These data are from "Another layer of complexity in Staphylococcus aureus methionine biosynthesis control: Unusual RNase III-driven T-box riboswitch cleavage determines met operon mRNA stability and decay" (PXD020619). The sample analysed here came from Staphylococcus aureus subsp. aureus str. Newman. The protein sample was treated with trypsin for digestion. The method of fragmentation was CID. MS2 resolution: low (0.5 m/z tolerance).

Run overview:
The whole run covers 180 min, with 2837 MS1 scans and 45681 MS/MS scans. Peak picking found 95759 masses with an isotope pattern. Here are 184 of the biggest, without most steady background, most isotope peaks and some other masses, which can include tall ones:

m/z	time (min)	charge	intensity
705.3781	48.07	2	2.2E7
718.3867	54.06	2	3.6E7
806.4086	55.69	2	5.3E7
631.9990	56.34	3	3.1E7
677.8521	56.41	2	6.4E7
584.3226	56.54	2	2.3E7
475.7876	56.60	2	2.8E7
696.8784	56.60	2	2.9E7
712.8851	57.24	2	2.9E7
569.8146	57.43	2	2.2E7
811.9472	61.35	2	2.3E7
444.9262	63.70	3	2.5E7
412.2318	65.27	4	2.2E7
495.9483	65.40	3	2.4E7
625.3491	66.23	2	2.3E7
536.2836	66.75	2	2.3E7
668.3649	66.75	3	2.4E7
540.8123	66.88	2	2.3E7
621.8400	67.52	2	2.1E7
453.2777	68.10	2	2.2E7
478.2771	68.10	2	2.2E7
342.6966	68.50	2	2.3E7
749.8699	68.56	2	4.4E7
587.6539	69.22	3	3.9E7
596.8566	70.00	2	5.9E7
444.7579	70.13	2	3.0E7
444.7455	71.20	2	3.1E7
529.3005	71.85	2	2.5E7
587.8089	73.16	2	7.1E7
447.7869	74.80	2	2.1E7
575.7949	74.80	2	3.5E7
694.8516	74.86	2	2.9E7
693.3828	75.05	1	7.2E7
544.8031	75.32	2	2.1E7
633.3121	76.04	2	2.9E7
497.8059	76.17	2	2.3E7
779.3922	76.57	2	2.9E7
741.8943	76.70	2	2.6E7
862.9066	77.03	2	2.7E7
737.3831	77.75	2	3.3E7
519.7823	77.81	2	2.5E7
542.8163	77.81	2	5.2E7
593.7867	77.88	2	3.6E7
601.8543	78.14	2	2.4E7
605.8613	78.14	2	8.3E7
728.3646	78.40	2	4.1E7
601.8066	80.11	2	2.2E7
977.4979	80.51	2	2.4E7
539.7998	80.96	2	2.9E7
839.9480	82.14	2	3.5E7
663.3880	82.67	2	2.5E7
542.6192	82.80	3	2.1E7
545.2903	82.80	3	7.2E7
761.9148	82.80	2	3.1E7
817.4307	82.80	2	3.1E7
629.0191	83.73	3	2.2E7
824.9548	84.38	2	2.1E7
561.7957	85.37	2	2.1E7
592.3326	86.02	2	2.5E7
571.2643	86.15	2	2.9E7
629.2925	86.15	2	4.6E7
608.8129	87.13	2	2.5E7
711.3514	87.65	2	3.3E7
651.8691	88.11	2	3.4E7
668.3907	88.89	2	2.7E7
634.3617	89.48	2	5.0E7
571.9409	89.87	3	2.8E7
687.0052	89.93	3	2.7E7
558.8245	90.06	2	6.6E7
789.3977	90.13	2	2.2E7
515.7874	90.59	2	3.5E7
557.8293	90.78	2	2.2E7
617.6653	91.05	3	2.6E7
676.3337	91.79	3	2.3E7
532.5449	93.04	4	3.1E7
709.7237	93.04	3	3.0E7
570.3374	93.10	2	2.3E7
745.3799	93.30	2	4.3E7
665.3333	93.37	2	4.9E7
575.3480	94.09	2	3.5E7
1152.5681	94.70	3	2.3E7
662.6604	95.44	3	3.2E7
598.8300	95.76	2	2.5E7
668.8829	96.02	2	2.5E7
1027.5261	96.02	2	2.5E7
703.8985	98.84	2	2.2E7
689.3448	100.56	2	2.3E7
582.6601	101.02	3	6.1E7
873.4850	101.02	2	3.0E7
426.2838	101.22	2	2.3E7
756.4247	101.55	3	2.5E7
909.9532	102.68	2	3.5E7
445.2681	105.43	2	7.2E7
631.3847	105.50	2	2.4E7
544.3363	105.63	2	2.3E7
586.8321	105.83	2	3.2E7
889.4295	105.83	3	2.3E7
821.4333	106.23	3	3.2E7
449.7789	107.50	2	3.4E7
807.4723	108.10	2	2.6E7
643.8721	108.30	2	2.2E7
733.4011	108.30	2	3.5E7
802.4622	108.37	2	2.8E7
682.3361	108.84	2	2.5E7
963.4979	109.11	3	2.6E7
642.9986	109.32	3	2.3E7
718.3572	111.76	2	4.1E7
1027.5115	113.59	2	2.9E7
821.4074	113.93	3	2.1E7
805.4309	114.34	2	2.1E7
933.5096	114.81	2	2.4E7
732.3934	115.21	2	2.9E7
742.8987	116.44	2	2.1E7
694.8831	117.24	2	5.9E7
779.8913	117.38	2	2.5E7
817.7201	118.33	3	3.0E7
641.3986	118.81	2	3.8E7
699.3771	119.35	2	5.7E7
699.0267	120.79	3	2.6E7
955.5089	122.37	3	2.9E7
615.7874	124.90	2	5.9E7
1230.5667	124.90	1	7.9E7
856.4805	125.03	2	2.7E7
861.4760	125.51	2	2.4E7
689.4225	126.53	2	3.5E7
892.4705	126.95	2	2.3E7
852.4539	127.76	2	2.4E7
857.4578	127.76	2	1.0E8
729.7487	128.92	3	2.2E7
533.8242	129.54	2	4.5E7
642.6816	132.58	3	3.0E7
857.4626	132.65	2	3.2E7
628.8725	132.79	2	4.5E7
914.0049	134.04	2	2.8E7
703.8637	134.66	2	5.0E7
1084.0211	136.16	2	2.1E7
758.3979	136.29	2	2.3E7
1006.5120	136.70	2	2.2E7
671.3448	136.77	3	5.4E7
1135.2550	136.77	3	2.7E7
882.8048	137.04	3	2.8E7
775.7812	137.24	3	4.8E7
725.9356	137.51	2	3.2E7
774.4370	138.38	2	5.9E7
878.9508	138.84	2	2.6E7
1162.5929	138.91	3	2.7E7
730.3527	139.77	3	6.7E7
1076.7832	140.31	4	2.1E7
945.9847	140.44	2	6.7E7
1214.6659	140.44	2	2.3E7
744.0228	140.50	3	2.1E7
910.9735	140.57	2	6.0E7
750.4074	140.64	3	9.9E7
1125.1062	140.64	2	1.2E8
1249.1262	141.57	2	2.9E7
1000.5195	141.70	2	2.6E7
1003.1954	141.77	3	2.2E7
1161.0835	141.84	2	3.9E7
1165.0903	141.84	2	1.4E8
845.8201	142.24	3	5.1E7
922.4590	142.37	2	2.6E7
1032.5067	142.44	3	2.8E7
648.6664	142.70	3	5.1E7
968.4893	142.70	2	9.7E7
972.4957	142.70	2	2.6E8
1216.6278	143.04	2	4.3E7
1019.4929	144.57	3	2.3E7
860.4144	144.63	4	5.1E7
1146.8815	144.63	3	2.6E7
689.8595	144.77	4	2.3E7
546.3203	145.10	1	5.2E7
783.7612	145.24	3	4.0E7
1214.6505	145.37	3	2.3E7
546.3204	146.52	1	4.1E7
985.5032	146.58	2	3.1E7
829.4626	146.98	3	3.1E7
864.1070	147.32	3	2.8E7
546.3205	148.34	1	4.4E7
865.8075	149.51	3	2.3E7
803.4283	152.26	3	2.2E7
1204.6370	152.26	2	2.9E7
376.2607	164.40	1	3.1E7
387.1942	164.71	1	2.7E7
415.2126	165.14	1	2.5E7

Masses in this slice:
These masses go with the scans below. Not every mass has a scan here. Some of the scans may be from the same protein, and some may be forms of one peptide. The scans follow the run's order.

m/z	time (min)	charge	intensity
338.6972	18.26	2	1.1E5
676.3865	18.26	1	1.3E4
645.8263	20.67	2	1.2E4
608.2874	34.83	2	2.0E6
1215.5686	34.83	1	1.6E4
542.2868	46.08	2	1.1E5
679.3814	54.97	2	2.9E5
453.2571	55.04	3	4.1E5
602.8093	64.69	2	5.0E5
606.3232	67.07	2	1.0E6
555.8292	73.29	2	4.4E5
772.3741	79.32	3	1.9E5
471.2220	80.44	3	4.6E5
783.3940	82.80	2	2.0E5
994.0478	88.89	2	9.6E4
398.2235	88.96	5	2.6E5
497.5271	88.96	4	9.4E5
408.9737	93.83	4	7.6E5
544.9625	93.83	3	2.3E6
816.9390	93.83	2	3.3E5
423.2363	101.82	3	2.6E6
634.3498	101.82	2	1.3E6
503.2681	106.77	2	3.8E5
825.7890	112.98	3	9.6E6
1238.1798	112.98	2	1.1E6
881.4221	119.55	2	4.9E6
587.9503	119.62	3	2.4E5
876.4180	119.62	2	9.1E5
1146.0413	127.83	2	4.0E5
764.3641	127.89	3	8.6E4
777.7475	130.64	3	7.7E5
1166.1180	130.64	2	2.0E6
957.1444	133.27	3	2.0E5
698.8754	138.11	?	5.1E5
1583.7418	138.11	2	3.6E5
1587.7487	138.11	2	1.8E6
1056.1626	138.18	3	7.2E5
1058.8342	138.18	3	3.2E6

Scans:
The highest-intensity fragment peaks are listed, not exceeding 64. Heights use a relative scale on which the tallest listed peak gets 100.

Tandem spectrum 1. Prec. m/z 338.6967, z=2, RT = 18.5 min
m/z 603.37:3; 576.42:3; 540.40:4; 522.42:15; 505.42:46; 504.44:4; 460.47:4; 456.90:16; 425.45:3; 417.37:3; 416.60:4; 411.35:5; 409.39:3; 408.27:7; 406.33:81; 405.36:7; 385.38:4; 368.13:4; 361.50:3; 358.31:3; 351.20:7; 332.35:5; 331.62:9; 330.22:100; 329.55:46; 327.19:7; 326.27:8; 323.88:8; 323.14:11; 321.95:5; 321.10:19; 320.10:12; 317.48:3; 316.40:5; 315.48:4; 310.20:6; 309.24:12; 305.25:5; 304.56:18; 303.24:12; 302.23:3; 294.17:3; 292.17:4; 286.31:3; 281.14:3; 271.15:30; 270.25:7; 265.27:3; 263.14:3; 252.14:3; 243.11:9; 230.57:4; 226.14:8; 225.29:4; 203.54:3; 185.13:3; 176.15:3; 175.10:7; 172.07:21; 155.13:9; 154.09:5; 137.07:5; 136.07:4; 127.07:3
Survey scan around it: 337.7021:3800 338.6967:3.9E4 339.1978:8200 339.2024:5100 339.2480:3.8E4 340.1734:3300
Peak labels: {"155.13": "y1 +K(+8)", "252.14": "y2 +P", "309.24": "y3 +G", "406.33": "y4 +P", "505.42": "y5 +V", "172.07": "b2 +GN", "271.15": "b3 +V", "368.13": "b4 +P", "522.42": "b6 +GP", "292.17": "y3-NH3", "154.09": "b2-H2O", "351.20": "b4-NH3", "408.27": "b5-NH3", "243.11": "a3", "329.55": "parent-H2O 2+", "409.39": "b5-NH3 iso1"}
Proposed peptide: GNVPGPK(+8) 99%

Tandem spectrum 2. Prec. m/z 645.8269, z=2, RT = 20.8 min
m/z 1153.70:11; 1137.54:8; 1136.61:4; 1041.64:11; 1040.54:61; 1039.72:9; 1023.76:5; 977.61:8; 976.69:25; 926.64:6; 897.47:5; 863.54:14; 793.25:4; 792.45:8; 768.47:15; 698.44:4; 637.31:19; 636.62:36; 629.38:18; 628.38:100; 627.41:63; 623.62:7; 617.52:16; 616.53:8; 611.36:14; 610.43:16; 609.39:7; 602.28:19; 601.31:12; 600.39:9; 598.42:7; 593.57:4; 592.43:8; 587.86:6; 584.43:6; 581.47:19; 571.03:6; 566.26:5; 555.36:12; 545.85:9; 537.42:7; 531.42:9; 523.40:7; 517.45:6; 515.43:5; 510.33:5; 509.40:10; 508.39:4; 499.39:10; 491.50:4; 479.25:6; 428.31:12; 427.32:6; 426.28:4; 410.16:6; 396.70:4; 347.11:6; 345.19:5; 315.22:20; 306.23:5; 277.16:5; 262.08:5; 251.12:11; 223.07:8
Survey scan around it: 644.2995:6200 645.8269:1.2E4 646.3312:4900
Peak labels: {"315.22": "y2 +C(cam)K(+8)", "428.31": "y3 +I", "499.39": "y4 +A", "627.41": "y5 +Q", "698.44": "y6 +A", "926.64": "y8 +NN", "1040.54": "y9 +N", "1153.70": "y10 +I", "251.12": "b2 +HI", "479.25": "b4 +NN", "792.45": "b7 +NAQ", "863.54": "b8 +A", "976.69": "b9 +I", "609.39": "y5-H2O", "610.43": "y5-NH3", "223.07": "a2", "636.62": "parent-H2O 2+", "977.61": "b9 iso1", "1041.64": "y9 iso1"}
Proposed peptide: HINNNAQAIC(cam)K(+8) 99%

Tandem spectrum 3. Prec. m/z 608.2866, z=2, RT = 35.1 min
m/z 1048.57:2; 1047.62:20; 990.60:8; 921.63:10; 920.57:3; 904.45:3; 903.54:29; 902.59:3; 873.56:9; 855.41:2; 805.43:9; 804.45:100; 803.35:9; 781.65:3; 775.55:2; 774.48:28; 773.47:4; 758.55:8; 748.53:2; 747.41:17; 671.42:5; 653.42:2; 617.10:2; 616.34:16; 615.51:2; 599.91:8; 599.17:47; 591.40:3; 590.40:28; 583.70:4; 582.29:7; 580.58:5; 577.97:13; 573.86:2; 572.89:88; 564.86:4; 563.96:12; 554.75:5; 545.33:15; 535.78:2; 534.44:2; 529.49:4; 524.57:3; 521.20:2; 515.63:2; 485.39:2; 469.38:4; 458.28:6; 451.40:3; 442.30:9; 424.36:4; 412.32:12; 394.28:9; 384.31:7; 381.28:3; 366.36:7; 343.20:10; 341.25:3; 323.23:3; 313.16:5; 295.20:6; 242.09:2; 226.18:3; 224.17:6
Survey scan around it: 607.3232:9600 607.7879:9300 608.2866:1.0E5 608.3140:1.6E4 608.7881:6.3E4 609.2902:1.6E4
Peak labels: {"343.20": "y3 +ASR(+10)", "458.28": "y4 +D", "545.33": "y5 +S", "616.34": "y6 +A", "747.41": "y7 +M", "804.45": "y8 +G", "903.54": "y9 +V", "990.60": "y10 +S", "1047.62": "y11 +G", "572.89": "y12 2+ +P", "226.18": "b3 +APG", "313.16": "b4 +S", "412.32": "b5 +V", "469.38": "b6 +G", "671.42": "b8 +MA", "758.55": "b9 +S", "873.56": "b10 +D", "563.96": "y12-H2O 2+", "295.20": "b4-H2O", "394.28": "b5-H2O", "451.40": "b6-H2O", "582.29": "b7-H2O", "653.42": "b8-H2O", "855.41": "b10-H2O", "384.31": "a5", "599.17": "parent-H2O 2+", "748.53": "y7 iso1", "805.43": "y8 iso1", "904.45": "y9 iso1", "1048.57": "y11 iso1"}
Proposed peptide: APGSVGMASDASR(+10) 99%

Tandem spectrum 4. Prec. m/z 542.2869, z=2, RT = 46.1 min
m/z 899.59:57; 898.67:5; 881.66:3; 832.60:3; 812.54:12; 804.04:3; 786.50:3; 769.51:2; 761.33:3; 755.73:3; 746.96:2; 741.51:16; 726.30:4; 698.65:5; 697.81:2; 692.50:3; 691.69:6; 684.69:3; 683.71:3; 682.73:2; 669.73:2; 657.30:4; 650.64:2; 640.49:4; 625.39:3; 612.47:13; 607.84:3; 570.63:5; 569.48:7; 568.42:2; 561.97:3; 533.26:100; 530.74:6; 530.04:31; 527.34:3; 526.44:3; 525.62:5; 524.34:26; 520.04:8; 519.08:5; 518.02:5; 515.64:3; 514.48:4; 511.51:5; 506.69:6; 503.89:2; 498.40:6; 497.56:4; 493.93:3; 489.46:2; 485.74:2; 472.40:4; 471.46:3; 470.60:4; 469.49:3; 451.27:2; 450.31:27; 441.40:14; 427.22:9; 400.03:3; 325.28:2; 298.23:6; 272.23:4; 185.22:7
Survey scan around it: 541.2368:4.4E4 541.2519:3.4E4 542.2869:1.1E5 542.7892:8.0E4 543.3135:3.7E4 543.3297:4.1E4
Peak labels: {"298.23": "y2 +LR(+10)", "427.22": "y3 +E", "498.40": "y4 +A", "612.47": "y5 +N", "741.51": "y6 +E", "812.54": "y7 +A", "899.59": "y8 +S", "450.31": "y8 2+", "272.23": "b3 +ALS", "472.40": "b5 +AE", "786.50": "b8 +NAE", "441.40": "y8-H2O 2+", "325.28": "b4-H2O", "568.42": "b6-H2O", "640.49": "b7-NH3", "769.51": "b8-NH3", "533.26": "parent-H2O 2+"}
Proposed peptide: ALSAENAELR(+10) 99%

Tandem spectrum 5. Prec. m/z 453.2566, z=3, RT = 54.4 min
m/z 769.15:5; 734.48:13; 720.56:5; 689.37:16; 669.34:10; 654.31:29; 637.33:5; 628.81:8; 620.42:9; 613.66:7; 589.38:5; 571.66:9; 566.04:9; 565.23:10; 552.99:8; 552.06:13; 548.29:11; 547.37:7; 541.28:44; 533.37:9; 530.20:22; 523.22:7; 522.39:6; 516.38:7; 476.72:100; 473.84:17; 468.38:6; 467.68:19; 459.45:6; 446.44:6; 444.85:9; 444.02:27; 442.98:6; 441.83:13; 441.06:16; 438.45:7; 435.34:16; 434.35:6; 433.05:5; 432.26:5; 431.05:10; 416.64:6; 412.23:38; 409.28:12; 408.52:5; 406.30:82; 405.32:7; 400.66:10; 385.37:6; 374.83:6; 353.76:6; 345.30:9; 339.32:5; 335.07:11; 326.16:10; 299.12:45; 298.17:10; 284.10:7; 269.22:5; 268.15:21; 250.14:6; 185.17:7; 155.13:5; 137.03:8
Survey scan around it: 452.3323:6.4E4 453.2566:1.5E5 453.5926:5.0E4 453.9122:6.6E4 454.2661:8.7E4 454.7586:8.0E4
Peak labels: {"185.17": "y1 +R(+10)", "299.12": "y3 +GG", "412.23": "y4 +L", "541.28": "y5 +E", "669.34": "y6 +Q", "335.07": "y6 2+", "476.72": "y9 2+ +PGE", "250.14": "b2 +K(+8)I", "406.30": "b4 +GV", "689.37": "b7 +PGE", "345.30": "b7 2+", "409.28": "b8 2+ +Q", "473.84": "b9 2+ +E", "530.20": "b10 2+ +L", "523.22": "y5-H2O", "326.16": "y6-H2O 2+"}
Proposed peptide: K(+8)IGVPGEQELGGR(+10) 50%; K(+8)LGVPGEQELGGR(+10) 50%

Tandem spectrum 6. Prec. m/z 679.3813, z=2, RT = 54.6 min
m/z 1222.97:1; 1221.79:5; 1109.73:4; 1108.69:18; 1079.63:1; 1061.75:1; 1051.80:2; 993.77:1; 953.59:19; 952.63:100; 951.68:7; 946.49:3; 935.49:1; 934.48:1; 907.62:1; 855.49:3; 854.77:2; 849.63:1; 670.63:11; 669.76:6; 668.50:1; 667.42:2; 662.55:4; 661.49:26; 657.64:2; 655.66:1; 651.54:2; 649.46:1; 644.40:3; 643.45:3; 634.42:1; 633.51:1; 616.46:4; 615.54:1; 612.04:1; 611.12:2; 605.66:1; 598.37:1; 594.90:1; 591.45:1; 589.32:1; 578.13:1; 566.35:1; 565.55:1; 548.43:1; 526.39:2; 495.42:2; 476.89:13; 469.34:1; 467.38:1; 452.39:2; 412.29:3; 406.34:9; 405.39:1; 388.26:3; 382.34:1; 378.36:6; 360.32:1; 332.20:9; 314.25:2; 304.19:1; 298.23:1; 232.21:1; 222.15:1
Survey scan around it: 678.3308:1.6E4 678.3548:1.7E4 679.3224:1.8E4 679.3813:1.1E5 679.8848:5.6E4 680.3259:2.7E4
Peak labels: {"412.29": "y4", "855.49": "y8", "952.63": "y9 +P", "476.89": "y9 2+", "1108.69": "y11 +GV", "1221.79": "y12 +I", "406.34": "b4", "946.49": "b9", "651.54": "y6-H2O", "388.26": "b4-H2O", "378.36": "a4", "661.49": "a7", "670.63": "parent-H2O 2+", "953.59": "y9 iso1", "1109.73": "y11 iso1", "1222.97": "y12 iso1"}
Proposed peptide: K(+8)IGVPGEQELGGR(+10) 50%; K(+8)LGVPGEQELGGR(+10) 50%

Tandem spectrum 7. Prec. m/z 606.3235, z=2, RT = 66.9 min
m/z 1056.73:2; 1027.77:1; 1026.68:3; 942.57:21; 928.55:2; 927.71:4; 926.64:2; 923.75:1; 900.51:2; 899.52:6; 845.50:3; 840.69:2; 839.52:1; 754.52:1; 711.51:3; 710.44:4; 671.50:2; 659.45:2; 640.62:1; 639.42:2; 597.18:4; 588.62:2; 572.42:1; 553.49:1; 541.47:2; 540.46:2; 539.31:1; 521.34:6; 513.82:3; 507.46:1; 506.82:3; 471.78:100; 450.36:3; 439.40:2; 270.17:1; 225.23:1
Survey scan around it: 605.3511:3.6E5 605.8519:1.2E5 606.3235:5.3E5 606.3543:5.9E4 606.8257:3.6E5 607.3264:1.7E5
Peak labels: {"845.50": "y8", "942.57": "y9 +P", "471.78": "y9 2+", "521.34": "y10 2+ +V"}
Proposed peptide: IGVPGEQELGGR 65%; LGVPGEQELGGR 25%

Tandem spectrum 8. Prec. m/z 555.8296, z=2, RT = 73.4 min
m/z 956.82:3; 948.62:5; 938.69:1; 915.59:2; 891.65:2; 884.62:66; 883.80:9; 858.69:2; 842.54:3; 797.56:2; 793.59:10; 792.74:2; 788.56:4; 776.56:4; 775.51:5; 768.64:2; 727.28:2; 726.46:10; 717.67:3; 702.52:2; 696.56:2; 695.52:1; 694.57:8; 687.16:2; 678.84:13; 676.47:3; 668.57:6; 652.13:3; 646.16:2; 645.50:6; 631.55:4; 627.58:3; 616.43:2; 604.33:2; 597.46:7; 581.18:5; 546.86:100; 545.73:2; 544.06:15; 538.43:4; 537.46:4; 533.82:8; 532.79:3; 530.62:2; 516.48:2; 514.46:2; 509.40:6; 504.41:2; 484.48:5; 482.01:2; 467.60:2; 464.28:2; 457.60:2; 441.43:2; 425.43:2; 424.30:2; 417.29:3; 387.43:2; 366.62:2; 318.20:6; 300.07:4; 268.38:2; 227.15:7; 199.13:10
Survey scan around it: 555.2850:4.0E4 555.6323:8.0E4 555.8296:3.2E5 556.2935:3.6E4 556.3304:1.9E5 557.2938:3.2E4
Peak labels: {"484.48": "y4", "597.46": "y5 +I", "668.57": "y6 +A", "797.56": "y7 +E", "884.62": "y8 +S", "227.15": "b2 +II", "514.46": "b5 +SEA", "627.58": "b6 +I", "546.86": "parent-H2O 2+"}
Proposed peptide: IISEAIELSK(+8) 98%

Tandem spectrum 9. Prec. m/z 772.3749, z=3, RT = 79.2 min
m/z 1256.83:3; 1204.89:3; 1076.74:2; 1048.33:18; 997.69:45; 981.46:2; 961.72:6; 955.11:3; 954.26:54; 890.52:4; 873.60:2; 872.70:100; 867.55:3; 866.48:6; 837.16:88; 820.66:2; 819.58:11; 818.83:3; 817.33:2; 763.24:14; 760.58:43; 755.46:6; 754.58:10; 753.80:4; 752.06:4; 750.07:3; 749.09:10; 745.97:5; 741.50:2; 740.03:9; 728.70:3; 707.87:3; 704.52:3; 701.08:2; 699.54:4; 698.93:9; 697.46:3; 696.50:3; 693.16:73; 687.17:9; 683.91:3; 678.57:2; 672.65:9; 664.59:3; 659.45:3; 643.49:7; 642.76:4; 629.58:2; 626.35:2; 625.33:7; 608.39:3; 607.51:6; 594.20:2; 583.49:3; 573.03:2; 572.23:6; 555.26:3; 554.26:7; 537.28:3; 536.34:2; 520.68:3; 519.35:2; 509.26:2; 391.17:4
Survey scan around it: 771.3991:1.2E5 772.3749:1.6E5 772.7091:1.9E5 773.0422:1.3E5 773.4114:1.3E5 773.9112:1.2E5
Peak labels: {"819.58": "y7", "890.52": "y8 +A", "961.72": "y9 +A", "837.16": "y15 2+", "872.70": "y16 2+ +A", "954.26": "y17 2+ +Y", "997.69": "y18 2+ +S", "1048.33": "y19 2+ +T", "572.23": "b5", "749.09": "b14 2+", "391.17": "b4-H2O", "554.26": "b5-H2O", "740.03": "b14-H2O 2+", "555.26": "b5-H2O iso1", "573.03": "b5 iso1", "820.66": "y7 iso1"}
Proposed peptide: GYTSYAPQYEGHAAPPDEILK(+8) 98%

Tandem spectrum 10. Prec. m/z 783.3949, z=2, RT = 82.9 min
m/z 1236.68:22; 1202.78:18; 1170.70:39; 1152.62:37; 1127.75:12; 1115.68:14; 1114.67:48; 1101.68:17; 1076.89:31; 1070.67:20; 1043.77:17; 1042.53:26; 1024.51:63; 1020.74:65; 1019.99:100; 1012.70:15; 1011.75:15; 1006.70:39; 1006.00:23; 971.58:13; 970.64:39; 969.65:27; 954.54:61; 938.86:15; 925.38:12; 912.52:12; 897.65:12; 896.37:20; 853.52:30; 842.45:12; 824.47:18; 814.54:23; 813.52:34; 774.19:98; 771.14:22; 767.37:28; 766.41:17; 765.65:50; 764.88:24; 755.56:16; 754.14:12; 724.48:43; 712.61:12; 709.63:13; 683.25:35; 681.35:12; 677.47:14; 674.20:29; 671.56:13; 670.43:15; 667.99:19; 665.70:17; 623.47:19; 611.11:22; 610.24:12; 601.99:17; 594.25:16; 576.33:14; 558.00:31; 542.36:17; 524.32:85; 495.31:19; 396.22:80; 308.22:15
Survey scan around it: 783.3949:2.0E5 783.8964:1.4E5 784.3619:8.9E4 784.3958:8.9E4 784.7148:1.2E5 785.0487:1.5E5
Peak labels: {"396.22": "y3 +PNR(+10)", "524.32": "y4 +Q", "623.47": "y5 +V", "724.48": "y6 +T", "853.52": "y7 +E", "954.54": "y8 +T", "1101.68": "y9 +F", "1202.78": "y10 +T", "601.99": "y10 2+", "683.25": "y11 2+ +Y", "842.45": "b7", "1042.53": "b9 +TV", "1170.70": "b10 +Q", "594.25": "b5-H2O", "824.47": "b7-H2O", "925.38": "b8-H2O", "1024.51": "b9-H2O", "1152.62": "b10-H2O", "774.19": "parent-H2O 2+"}
Proposed peptide: SIYTFTETVQPNR(+10) 99%

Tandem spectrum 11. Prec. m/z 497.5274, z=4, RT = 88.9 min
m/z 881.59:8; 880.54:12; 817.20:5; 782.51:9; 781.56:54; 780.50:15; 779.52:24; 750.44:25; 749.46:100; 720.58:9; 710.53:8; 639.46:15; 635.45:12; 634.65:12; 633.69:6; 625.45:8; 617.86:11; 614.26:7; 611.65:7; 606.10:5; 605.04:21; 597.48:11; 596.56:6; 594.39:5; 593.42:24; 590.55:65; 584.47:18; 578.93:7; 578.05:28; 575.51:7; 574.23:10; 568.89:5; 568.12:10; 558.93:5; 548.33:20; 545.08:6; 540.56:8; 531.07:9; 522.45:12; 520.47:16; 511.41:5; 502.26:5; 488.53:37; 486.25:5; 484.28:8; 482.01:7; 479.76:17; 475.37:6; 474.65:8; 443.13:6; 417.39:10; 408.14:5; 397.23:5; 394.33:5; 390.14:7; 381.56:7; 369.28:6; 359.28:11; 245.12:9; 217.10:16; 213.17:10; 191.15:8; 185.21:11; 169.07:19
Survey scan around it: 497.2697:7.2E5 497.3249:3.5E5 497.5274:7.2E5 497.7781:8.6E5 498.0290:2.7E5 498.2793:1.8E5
Peak labels: {"369.28": "y3 +TLK(+8)", "185.21": "y3 2+", "593.42": "y5 +SH", "779.52": "y6 +W", "520.47": "y8 2+ +FI", "578.05": "y9 2+ +D", "634.65": "y10 2+ +I", "817.20": "y13 2+ +NDK(+8)", "590.55": "y14 3+ +K(+8)", "584.47": "b5", "720.58": "b6 +K(+8)", "548.33": "b9 2+ +IDF", "605.04": "b10 2+ +I", "574.23": "b14 3+", "191.15": "a2", "594.39": "y5 iso1", "780.50": "y6 iso1"}
Proposed peptide: AFK(+8)NDK(+8)IDFIWSHTLK(+8) 99%

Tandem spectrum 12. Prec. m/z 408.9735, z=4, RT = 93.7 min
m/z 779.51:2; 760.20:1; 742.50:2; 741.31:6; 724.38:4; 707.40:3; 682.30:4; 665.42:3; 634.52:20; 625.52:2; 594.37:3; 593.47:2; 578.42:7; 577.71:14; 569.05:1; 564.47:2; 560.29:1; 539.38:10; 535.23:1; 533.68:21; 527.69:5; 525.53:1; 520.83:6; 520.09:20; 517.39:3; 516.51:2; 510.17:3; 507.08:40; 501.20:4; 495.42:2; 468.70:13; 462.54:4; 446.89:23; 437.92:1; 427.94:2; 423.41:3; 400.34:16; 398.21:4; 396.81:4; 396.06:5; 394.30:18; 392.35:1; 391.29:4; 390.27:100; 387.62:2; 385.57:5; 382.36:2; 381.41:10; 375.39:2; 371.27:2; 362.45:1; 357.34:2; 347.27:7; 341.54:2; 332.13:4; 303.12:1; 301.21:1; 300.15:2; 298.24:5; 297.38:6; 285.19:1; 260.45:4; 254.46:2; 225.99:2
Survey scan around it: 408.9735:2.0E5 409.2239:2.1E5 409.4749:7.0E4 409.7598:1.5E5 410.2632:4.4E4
Against scan 11, the neutral mass is about 354.22 Da lighter. Shared peaks include that scan's y5, y9 2+ and y10 2+. Shifted by that mass, divided by the ion's charge: scan 11's b9 2+ to 371.27 (b6 2+ here).
Peak labels: {"593.47": "y5", "390.27": "y6 2+ +W", "446.89": "y7 2+ +I", "577.71": "y9 2+ +DF", "634.52": "y10 2+ +I", "468.70": "y11 3+ +K(+8)", "507.08": "y12 3+ +D", "594.37": "b5", "741.31": "b6 +F", "371.27": "b6 2+", "381.41": "y6-H2O 2+", "742.50": "b6 iso1"}
Proposed peptide: NDK(+8)IDFIWSHTLK(+8) 99%

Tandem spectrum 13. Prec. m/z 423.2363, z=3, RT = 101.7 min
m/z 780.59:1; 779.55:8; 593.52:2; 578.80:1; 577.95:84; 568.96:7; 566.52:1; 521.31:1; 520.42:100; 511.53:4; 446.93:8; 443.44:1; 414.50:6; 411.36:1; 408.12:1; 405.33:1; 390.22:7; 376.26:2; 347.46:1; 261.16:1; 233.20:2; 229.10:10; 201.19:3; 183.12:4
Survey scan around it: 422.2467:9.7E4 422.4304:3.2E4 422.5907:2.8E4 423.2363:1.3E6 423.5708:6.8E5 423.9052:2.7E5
Compared with scan 12, the neutral mass is about 365.18 Da lighter. The peaks in common include that scan's y5, y6 2+, y7 2+ and y9 2+. Moved by the same mass: scan 12's b5 to 229.10 (b2 here), b6 to 376.26 (b3 here).
Peak labels: {"593.52": "y5", "779.55": "y6 +W", "390.22": "y6 2+", "446.93": "y7 2+ +I", "520.42": "y8 2+ +F", "577.95": "y9 2+ +D", "229.10": "b2 +ID", "376.26": "b3 +F", "511.53": "y8-H2O 2+", "568.96": "y9-H2O 2+", "201.19": "a2", "780.59": "y6 iso1"}
Proposed peptide: IDFIWSHTLK(+8) 99%

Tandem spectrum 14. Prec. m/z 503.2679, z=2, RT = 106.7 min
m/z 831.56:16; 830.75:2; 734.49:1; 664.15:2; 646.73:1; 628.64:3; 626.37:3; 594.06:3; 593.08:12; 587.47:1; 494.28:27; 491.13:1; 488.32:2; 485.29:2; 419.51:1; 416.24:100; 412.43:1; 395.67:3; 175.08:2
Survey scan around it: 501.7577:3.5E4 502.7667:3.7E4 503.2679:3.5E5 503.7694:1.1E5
Peak labels: {"488.32": "y3 +WFK(+8)", "831.56": "y6 +PFV", "416.24": "y6 2+", "494.28": "parent-H2O 2+"}
Proposed peptide: SSPFVWFK(+8) 99%

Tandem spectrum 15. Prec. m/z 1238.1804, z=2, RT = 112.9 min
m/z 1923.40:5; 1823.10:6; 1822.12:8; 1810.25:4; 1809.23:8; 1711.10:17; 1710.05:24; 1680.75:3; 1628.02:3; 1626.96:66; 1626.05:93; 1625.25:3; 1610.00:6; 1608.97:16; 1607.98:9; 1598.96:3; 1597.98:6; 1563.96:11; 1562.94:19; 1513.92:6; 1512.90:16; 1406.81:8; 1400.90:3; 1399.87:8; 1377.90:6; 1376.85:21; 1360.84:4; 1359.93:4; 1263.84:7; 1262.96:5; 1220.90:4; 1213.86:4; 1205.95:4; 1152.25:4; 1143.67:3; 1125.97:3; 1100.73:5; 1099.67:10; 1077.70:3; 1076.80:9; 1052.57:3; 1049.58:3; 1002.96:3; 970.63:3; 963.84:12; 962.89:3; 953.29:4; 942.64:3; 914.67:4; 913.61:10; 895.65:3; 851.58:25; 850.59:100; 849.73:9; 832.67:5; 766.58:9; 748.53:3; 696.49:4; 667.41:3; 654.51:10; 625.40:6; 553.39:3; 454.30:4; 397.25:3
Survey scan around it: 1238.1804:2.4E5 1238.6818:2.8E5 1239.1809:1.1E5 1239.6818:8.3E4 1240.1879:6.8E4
Peak labels: {"454.30": "y4", "553.39": "y5 +V", "654.51": "y6 +T", "850.59": "y8 +PV", "963.84": "y9 +I", "1076.80": "y10 +L", "1205.95": "y11 +E", "1262.96": "y12 +G", "1376.85": "y13 +N", "1562.94": "y15 +GE", "1710.05": "y16 +F", "1809.23": "y17 +V", "667.41": "b6", "766.58": "b7 +V", "913.61": "b8 +F", "970.63": "b9 +G", "1099.67": "b10 +E", "1213.86": "b11 +N", "1399.87": "b13 +GE", "1512.90": "b14 +L", "1626.05": "b15 +I", "1822.12": "b17 +PV", "832.67": "y8-H2O", "1359.93": "y13-NH3", "748.53": "b7-H2O", "895.65": "b8-H2O", "1607.98": "b15-H2O", "1608.97": "b15-NH3", "942.64": "a9", "1597.98": "a15", "851.58": "y8 iso1", "914.67": "b8 iso1", "1077.70": "y10 iso1", "1100.73": "b10 iso1", "1360.84": "y13-NH3 iso1", "1377.90": "y13 iso1", "1400.90": "b13 iso1", "1513.92": "b14 iso1", "1563.96": "y15 iso1", "1610.00": "b15-NH3 iso1", "1626.96": "b15 iso1", "1711.10": "y16 iso1", "1810.25": "y17 iso1", "1823.10": "b17 iso1"}
Proposed peptide: K(+8)IGMTQVFGENGELIPVTVVEAK(+8) 99%

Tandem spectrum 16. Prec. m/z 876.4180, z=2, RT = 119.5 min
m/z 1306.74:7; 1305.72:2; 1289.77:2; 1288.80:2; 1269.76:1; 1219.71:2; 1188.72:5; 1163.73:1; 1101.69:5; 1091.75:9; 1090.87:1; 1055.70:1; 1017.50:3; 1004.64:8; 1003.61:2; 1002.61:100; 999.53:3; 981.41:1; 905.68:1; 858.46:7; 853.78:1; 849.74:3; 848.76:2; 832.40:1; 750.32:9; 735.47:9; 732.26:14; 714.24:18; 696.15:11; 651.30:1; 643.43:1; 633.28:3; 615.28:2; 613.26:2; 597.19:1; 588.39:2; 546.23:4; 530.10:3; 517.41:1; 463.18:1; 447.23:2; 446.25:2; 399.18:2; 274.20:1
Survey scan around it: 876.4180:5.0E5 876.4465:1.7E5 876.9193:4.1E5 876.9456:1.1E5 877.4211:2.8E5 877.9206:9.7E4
Peak labels: {"588.39": "y6", "735.47": "y7 +F", "1002.61": "y10 +PGI", "1101.69": "y11 +V", "1188.72": "y12 +S", "696.15": "y14 2+ +TT", "750.32": "b7", "1017.50": "b10 +PGI", "1306.74": "b13 +FAA", "546.23": "b5-H2O", "633.28": "b6-H2O", "732.26": "b7-H2O", "999.53": "b10-H2O", "1288.80": "b13-H2O", "1003.61": "y10 iso1"}
Proposed peptide: DDMTTSVPGIFAAGDVR 99%

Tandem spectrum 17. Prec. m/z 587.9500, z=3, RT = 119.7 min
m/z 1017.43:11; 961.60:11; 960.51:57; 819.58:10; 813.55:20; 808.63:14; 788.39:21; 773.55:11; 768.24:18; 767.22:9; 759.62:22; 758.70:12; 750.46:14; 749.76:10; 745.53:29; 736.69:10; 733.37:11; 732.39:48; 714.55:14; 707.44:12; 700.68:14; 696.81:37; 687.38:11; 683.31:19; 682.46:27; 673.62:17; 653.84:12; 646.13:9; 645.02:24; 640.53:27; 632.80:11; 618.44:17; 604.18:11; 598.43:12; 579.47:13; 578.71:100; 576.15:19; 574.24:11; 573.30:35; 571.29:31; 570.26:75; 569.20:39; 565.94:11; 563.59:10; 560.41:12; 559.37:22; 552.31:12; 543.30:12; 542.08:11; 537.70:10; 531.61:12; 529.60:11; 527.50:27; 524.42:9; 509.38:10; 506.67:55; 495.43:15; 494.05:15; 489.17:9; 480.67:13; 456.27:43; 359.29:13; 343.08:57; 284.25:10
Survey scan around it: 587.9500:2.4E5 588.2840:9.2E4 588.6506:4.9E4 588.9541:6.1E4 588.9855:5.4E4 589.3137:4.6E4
Relative to scan 16, the neutral mass is about 10.01 Da heavier. Shared peaks include scan 16's b7 and b10. Shifted by that mass: scan 16's y6 to 598.43, y7 to 745.53.
Peak labels: {"284.25": "y2 +VR(+10)", "456.27": "y4 +GD", "527.50": "y5 +A", "598.43": "y6 +A", "745.53": "y7 +F", "506.67": "y10 2+ +PGI", "750.46": "b7", "1017.43": "b10 +PGI", "618.44": "b12 2+ +FA", "653.84": "b13 2+ +A", "682.46": "b14 2+ +G", "732.39": "b7-H2O", "509.38": "b10 2+ or y5-H2O", "733.37": "b7-H2O iso1"}
Proposed peptide: DDMTTSVPGIFAAGDVR(+10) 90%

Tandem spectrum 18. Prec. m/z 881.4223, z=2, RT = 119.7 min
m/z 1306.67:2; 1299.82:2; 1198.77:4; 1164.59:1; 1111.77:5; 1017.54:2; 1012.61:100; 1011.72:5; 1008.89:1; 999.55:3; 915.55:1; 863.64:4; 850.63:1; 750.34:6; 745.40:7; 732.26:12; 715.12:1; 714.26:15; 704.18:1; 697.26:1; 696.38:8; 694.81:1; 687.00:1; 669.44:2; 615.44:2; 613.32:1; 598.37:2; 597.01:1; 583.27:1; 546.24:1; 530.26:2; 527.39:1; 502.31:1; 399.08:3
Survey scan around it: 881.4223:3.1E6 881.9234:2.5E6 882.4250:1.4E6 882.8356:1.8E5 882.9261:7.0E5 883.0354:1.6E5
Same neutral mass as scan 17, in a different charge state and at about the same time. The peaks in common include that scan's b7, b10, y5, y6 and y7.
Peak labels: {"527.39": "y5", "598.37": "y6 +A", "745.40": "y7 +F", "1012.61": "y10 +PGI", "1111.77": "y11 +V", "1198.77": "y12 +S", "750.34": "b7", "1017.54": "b10 +PGI", "1164.59": "b11 +F", "1306.67": "b13 +AA", "732.26": "b7-H2O", "999.55": "b10-H2O"}
Proposed peptide: DDMTTSVPGIFAAGDVR(+10) 99%

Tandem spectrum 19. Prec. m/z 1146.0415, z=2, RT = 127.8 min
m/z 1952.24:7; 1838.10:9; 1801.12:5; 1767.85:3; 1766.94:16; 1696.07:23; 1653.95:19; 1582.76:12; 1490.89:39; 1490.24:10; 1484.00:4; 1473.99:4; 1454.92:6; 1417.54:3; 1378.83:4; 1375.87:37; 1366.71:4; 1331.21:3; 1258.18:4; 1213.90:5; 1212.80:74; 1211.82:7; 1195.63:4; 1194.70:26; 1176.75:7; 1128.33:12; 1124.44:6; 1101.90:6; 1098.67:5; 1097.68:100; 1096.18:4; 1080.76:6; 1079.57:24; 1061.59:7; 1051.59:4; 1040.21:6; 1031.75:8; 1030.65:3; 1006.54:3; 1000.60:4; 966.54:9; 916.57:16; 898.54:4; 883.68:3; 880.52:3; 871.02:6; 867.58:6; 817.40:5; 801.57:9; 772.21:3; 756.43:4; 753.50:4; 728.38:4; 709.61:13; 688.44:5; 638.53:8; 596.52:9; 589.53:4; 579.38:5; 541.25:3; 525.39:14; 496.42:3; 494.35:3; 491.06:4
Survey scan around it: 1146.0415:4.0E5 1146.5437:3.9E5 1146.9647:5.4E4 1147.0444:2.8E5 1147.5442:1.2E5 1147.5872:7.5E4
Peak labels: {"525.39": "y5", "596.52": "y6 +A", "709.61": "y7 +L", "1000.60": "y9 +YQ", "1097.68": "y10 +P", "1212.80": "y11 +D", "1375.87": "y12 +Y", "688.44": "y12 2+", "1490.89": "y13 +D", "1653.95": "y14 +Y", "1801.12": "y15 +F", "1040.21": "y17 2+ +YD", "638.53": "b5", "801.57": "b6 +Y", "916.57": "b7 +D", "1079.57": "b8 +Y", "1194.70": "b9 +D", "1454.92": "b11 +PY", "1582.76": "b12 +Q", "1696.07": "b13 +L", "1766.94": "b14 +A", "1838.10": "b15 +A", "579.38": "y6-NH3", "898.54": "b7-H2O", "1061.59": "b8-H2O", "1176.75": "b9-H2O", "1051.59": "a8", "1098.67": "y10 iso1", "1195.63": "b9 iso1", "1213.90": "y11 iso1", "1767.85": "b14 iso1"}
Proposed peptide: VIYDFYDYDPYQLAANNAK(+8) 99%

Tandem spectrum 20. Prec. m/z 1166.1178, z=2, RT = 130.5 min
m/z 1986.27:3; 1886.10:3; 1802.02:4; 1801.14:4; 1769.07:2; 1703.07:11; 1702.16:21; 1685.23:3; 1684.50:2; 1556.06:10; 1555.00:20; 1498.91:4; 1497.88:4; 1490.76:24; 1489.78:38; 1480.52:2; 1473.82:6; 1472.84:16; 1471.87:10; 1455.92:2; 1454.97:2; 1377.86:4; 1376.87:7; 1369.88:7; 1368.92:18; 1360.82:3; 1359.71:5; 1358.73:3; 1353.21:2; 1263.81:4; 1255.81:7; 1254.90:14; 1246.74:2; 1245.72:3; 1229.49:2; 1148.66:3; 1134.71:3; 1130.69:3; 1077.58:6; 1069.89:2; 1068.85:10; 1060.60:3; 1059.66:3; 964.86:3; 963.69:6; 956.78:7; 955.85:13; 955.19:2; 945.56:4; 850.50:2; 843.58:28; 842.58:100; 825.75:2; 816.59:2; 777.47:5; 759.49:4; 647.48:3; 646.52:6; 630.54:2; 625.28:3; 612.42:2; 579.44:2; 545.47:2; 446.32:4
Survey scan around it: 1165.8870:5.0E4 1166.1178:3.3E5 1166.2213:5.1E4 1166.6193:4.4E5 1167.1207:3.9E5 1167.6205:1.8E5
Peak labels: {"446.32": "y4", "545.47": "y5 +V", "646.52": "y6 +T", "842.58": "y8 +PV", "955.85": "y9 +I", "1068.85": "y10 +L", "1254.90": "y12 +GE", "1368.92": "y13 +N", "1497.88": "y14 +E", "1555.00": "y15 +G", "1702.16": "y16 +F", "1801.14": "y17 +V", "630.54": "b6", "777.47": "b7 +F", "963.69": "b9 +GE", "1077.58": "b10 +N", "1134.71": "b11 +G", "1263.81": "b12 +E", "1376.87": "b13 +L", "1489.78": "b14 +I", "1886.10": "b18", "825.75": "y8-NH3", "612.42": "b6-H2O", "759.49": "b7-H2O", "816.59": "b8-H2O", "945.56": "b9-H2O", "1059.66": "b10-H2O", "1060.60": "b10-NH3", "1245.72": "b12-H2O", "1358.73": "b13-H2O", "1359.71": "b13-NH3", "1471.87": "b14-H2O", "1472.84": "b14-NH3", "1769.07": "b17-H2O", "647.48": "y6 iso1", "843.58": "y8 iso1", "956.78": "y9 iso1", "964.86": "b9 iso1", "1069.89": "y10 iso1", "1255.81": "y12 iso1", "1360.82": "b13-NH3 iso1", "1369.88": "y13 iso1", "1377.86": "b13 iso1", "1473.82": "b14-NH3 iso1", "1490.76": "b14 iso1", "1498.91": "y14 iso1", "1556.06": "y15 iso1", "1703.07": "y16 iso1", "1802.02": "y17 iso1"}
Proposed peptide: IGMTQVFGENGELIPVTVVEAK 99%

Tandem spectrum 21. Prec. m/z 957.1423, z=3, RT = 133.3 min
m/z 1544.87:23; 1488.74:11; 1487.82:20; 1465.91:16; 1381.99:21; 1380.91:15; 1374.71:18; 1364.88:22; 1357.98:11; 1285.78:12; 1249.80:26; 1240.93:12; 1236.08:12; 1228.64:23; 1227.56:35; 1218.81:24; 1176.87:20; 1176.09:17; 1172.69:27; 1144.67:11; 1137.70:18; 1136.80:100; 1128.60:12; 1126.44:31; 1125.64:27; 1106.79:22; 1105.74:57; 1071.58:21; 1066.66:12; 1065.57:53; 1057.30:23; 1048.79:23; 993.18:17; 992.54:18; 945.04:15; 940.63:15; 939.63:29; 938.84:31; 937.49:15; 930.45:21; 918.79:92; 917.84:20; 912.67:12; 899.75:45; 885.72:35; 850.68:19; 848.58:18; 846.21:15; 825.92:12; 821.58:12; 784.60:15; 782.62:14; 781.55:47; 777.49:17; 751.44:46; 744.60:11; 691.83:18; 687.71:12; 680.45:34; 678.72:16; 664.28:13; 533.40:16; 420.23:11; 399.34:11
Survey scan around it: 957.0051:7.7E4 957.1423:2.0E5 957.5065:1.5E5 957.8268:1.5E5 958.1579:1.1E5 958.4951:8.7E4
Peak labels: {"1105.74": "y10", "1218.81": "y11 +I", "1381.99": "y12 +Y", "821.58": "y14 2+ +FI", "992.54": "y18 2+", "1057.30": "y19 2+ +E", "1125.64": "y20 2+ +H", "1240.93": "y22 2+ +ET", "918.79": "y25 3+ +GSE", "1071.58": "b10", "1128.60": "b11 +G", "1227.56": "b12 +V", "1374.71": "b13 +F", "1487.82": "b14 +I", "744.60": "b14 2+", "825.92": "b15 2+ +Y", "1364.88": "y12-NH3", "1144.67": "b21-H2O 2+", "899.75": "y16 2+ or y24 3+", "1048.79": "y9 or b19 2+", "1106.79": "y10 iso1", "1228.64": "b12 iso1", "1488.74": "b14 iso1"}
Proposed peptide: DGSEETHEADGVFIYIGM(ox)KPLTAPFK with an M+1 precursor 85%

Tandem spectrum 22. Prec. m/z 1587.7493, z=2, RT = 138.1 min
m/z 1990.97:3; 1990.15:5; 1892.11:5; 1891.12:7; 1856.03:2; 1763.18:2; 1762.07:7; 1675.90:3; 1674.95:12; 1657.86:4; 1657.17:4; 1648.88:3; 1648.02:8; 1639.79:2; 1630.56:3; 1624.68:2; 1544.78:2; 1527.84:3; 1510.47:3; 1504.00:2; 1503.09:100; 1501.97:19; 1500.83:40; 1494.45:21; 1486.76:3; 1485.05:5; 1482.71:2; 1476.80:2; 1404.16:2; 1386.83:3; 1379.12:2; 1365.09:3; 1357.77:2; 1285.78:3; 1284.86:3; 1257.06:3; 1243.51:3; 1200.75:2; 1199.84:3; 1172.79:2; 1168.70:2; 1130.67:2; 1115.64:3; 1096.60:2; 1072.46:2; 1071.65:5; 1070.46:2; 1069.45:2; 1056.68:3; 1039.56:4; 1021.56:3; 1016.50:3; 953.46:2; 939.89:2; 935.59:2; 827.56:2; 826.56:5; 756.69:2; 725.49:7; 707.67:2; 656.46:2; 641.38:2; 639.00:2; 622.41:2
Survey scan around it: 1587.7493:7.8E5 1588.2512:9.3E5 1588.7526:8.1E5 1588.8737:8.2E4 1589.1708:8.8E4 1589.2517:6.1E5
Peak labels: {"725.49": "y7", "1199.84": "y11", "1500.83": "y14 +PGF", "1648.02": "y15 +F", "1762.07": "y16 +N", "1891.12": "y17 +E", "1990.15": "y18 +V", "1503.09": "y28 2+", "1056.68": "b11", "1284.86": "b13 +EV", "1527.84": "b15 +EN", "1674.95": "b16 +F", "1386.83": "y13-NH3", "1039.56": "b11-NH3", "1168.70": "b12-NH3", "1657.86": "b16-NH3", "1200.75": "y11 iso1", "1285.78": "b13 iso1", "1501.97": "y14 iso1", "1648.88": "y15 iso1", "1675.90": "b16 iso1", "1763.18": "y16 iso1", "1892.11": "y17 iso1", "1990.97": "y18 iso1"}
Proposed peptide: GIPGGQMANTEEVENFPGFEMITGPDLSTK(+8) 90%

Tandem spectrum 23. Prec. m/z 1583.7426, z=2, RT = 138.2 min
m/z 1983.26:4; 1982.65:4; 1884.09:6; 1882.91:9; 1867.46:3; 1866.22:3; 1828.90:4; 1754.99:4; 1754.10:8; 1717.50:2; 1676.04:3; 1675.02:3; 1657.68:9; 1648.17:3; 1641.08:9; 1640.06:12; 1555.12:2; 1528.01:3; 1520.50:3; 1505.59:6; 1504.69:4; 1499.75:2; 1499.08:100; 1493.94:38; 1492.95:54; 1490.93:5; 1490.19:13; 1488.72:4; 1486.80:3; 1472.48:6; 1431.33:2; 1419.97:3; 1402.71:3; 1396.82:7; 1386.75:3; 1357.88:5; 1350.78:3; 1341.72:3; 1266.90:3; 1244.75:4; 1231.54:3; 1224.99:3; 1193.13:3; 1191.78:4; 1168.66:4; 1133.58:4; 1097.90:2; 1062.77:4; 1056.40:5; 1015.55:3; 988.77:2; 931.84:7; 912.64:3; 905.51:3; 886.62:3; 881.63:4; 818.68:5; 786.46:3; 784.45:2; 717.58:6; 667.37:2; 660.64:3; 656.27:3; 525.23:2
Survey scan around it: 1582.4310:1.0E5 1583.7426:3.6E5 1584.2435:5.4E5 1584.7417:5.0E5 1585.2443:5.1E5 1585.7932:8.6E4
Compared with scan 22, this peptide measures about 8.01 Da lighter. Shared peaks include scan 22's b15 and b16. Shifted by that mass: scan 22's y7 to 717.58, y11 to 1191.78, y14 to 1492.95, y15 to 1640.06, y17 to 1882.91.
Peak labels: {"660.64": "y6", "717.58": "y7 +G", "818.68": "y8 +T", "931.84": "y9 +I", "1062.77": "y10 +M", "1191.78": "y11 +E", "1492.95": "y14 +PGF", "1640.06": "y15 +F", "1882.91": "y17 +EN", "1499.08": "y28 2+", "1528.01": "b15", "1675.02": "b16 +F", "1828.90": "b18 +PG", "1168.66": "b12-NH3", "1266.90": "b13-H2O", "1396.82": "b14-NH3", "1657.68": "b16-NH3", "1493.94": "y14 iso1", "1641.08": "y15 iso1", "1676.04": "b16 iso1", "1884.09": "y17 iso1"}
Proposed peptide: GIPGGQMANTEEVENFPGFEMITGPDLSTK 90%

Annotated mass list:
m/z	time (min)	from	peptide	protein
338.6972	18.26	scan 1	GNVPGPK(+8)	rplC
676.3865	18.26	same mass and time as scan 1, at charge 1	GNVPGPK(+8)	rplC
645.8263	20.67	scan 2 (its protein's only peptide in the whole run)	HINNNAQAIC(cam)K(+8)	Uncharacterized protein (A0A0H3KCM8) (rests on one peptide)
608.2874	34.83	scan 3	APGSVGMASDASR(+10)	rplC
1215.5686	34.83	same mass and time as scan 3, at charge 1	APGSVGMASDASR(+10)	rplC
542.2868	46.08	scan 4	ALSAENAELR(+10)	Uncharacterized protein (A0A0H3K7W8)
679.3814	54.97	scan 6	K(+8)IGVPGEQELGGR(+10) (I or L uncertain)	trxB
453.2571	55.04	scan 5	K(+8)IGVPGEQELGGR(+10) (I or L uncertain)	trxB
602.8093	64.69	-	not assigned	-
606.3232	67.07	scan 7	IGVPGEQELGGR (I or L uncertain)	trxB
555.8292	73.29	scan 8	IISEAIELSK(+8)	Uncharacterized protein (A0A0H3K7W8)
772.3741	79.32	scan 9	GYTSYAPQYEGHAAPPDEILK(+8)	Carboxylesterase (A0A0H3K7L4)
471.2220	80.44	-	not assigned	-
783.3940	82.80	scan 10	SIYTFTETVQPNR(+10)	Uncharacterized protein (A0A0H3K7W8)
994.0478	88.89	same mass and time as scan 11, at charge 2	AFK(+8)NDK(+8)IDFIWSHTLK(+8)	trxB
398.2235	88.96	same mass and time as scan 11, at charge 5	AFK(+8)NDK(+8)IDFIWSHTLK(+8)	trxB
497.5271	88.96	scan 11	AFK(+8)NDK(+8)IDFIWSHTLK(+8)	trxB
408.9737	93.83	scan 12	NDK(+8)IDFIWSHTLK(+8)	trxB
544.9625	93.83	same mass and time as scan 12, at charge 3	NDK(+8)IDFIWSHTLK(+8)	trxB
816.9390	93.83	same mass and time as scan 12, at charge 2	NDK(+8)IDFIWSHTLK(+8)	trxB
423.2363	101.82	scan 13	IDFIWSHTLK(+8)	trxB
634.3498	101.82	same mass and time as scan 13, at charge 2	IDFIWSHTLK(+8)	trxB
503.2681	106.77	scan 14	SSPFVWFK(+8)	Carboxylesterase (A0A0H3K7L4)
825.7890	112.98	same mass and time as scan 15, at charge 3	K(+8)IGMTQVFGENGELIPVTVVEAK(+8)	rplC
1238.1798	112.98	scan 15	K(+8)IGMTQVFGENGELIPVTVVEAK(+8)	rplC
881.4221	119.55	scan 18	DDMTTSVPGIFAAGDVR(+10)	trxB
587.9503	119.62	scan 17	DDMTTSVPGIFAAGDVR(+10)	trxB
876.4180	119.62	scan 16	DDMTTSVPGIFAAGDVR	trxB
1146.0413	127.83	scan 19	VIYDFYDYDPYQLAANNAK(+8)	Uncharacterized protein (A0A0H3K7W8)
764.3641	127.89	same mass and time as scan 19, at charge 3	VIYDFYDYDPYQLAANNAK(+8)	Uncharacterized protein (A0A0H3K7W8)
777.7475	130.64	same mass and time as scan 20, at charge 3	IGMTQVFGENGELIPVTVVEAK	rplC
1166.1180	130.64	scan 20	IGMTQVFGENGELIPVTVVEAK	rplC
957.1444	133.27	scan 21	DGSEETHEADGVFIYIGM(ox)KPLTAPFK with an M+1 precursor	trxB
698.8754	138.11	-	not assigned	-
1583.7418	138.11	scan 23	GIPGGQMANTEEVENFPGFEMITGPDLSTK	trxB
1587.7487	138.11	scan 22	GIPGGQMANTEEVENFPGFEMITGPDLSTK(+8)	trxB
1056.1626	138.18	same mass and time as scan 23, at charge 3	GIPGGQMANTEEVENFPGFEMITGPDLSTK	trxB
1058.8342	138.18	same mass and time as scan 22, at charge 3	GIPGGQMANTEEVENFPGFEMITGPDLSTK(+8)	trxB

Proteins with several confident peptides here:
- Scans 1, 3, 15 and 20: 4 peptides of Large ribosomal subunit protein uL3 (rplC, A6QJ92). These scans cover residues 9-31, 150-162 and 199-205 of its 220 residues.
- Scans 4, 8, 10 and 19: 4 peptides of Uncharacterized protein (NWMN_1237, A0A0H3K7W8). These scans cover residues 45-54, 176-207 and 259-268 of its 284 residues.
- Scans 5, 6, 7, 11, 12, 13, 16, 17, 18, 21, 22 and 23: 8 peptides of Thioredoxin reductase (trxB, P66010). These scans cover residues 37-66, 117-129, 189-204, 223-248 and 263-279 of its 311 residues.
- Scans 9 and 14: 2 peptides of Carboxylesterase (NWMN_0748, A0A0H3K7L4). These scans cover residues 42-70 of its 246 residues.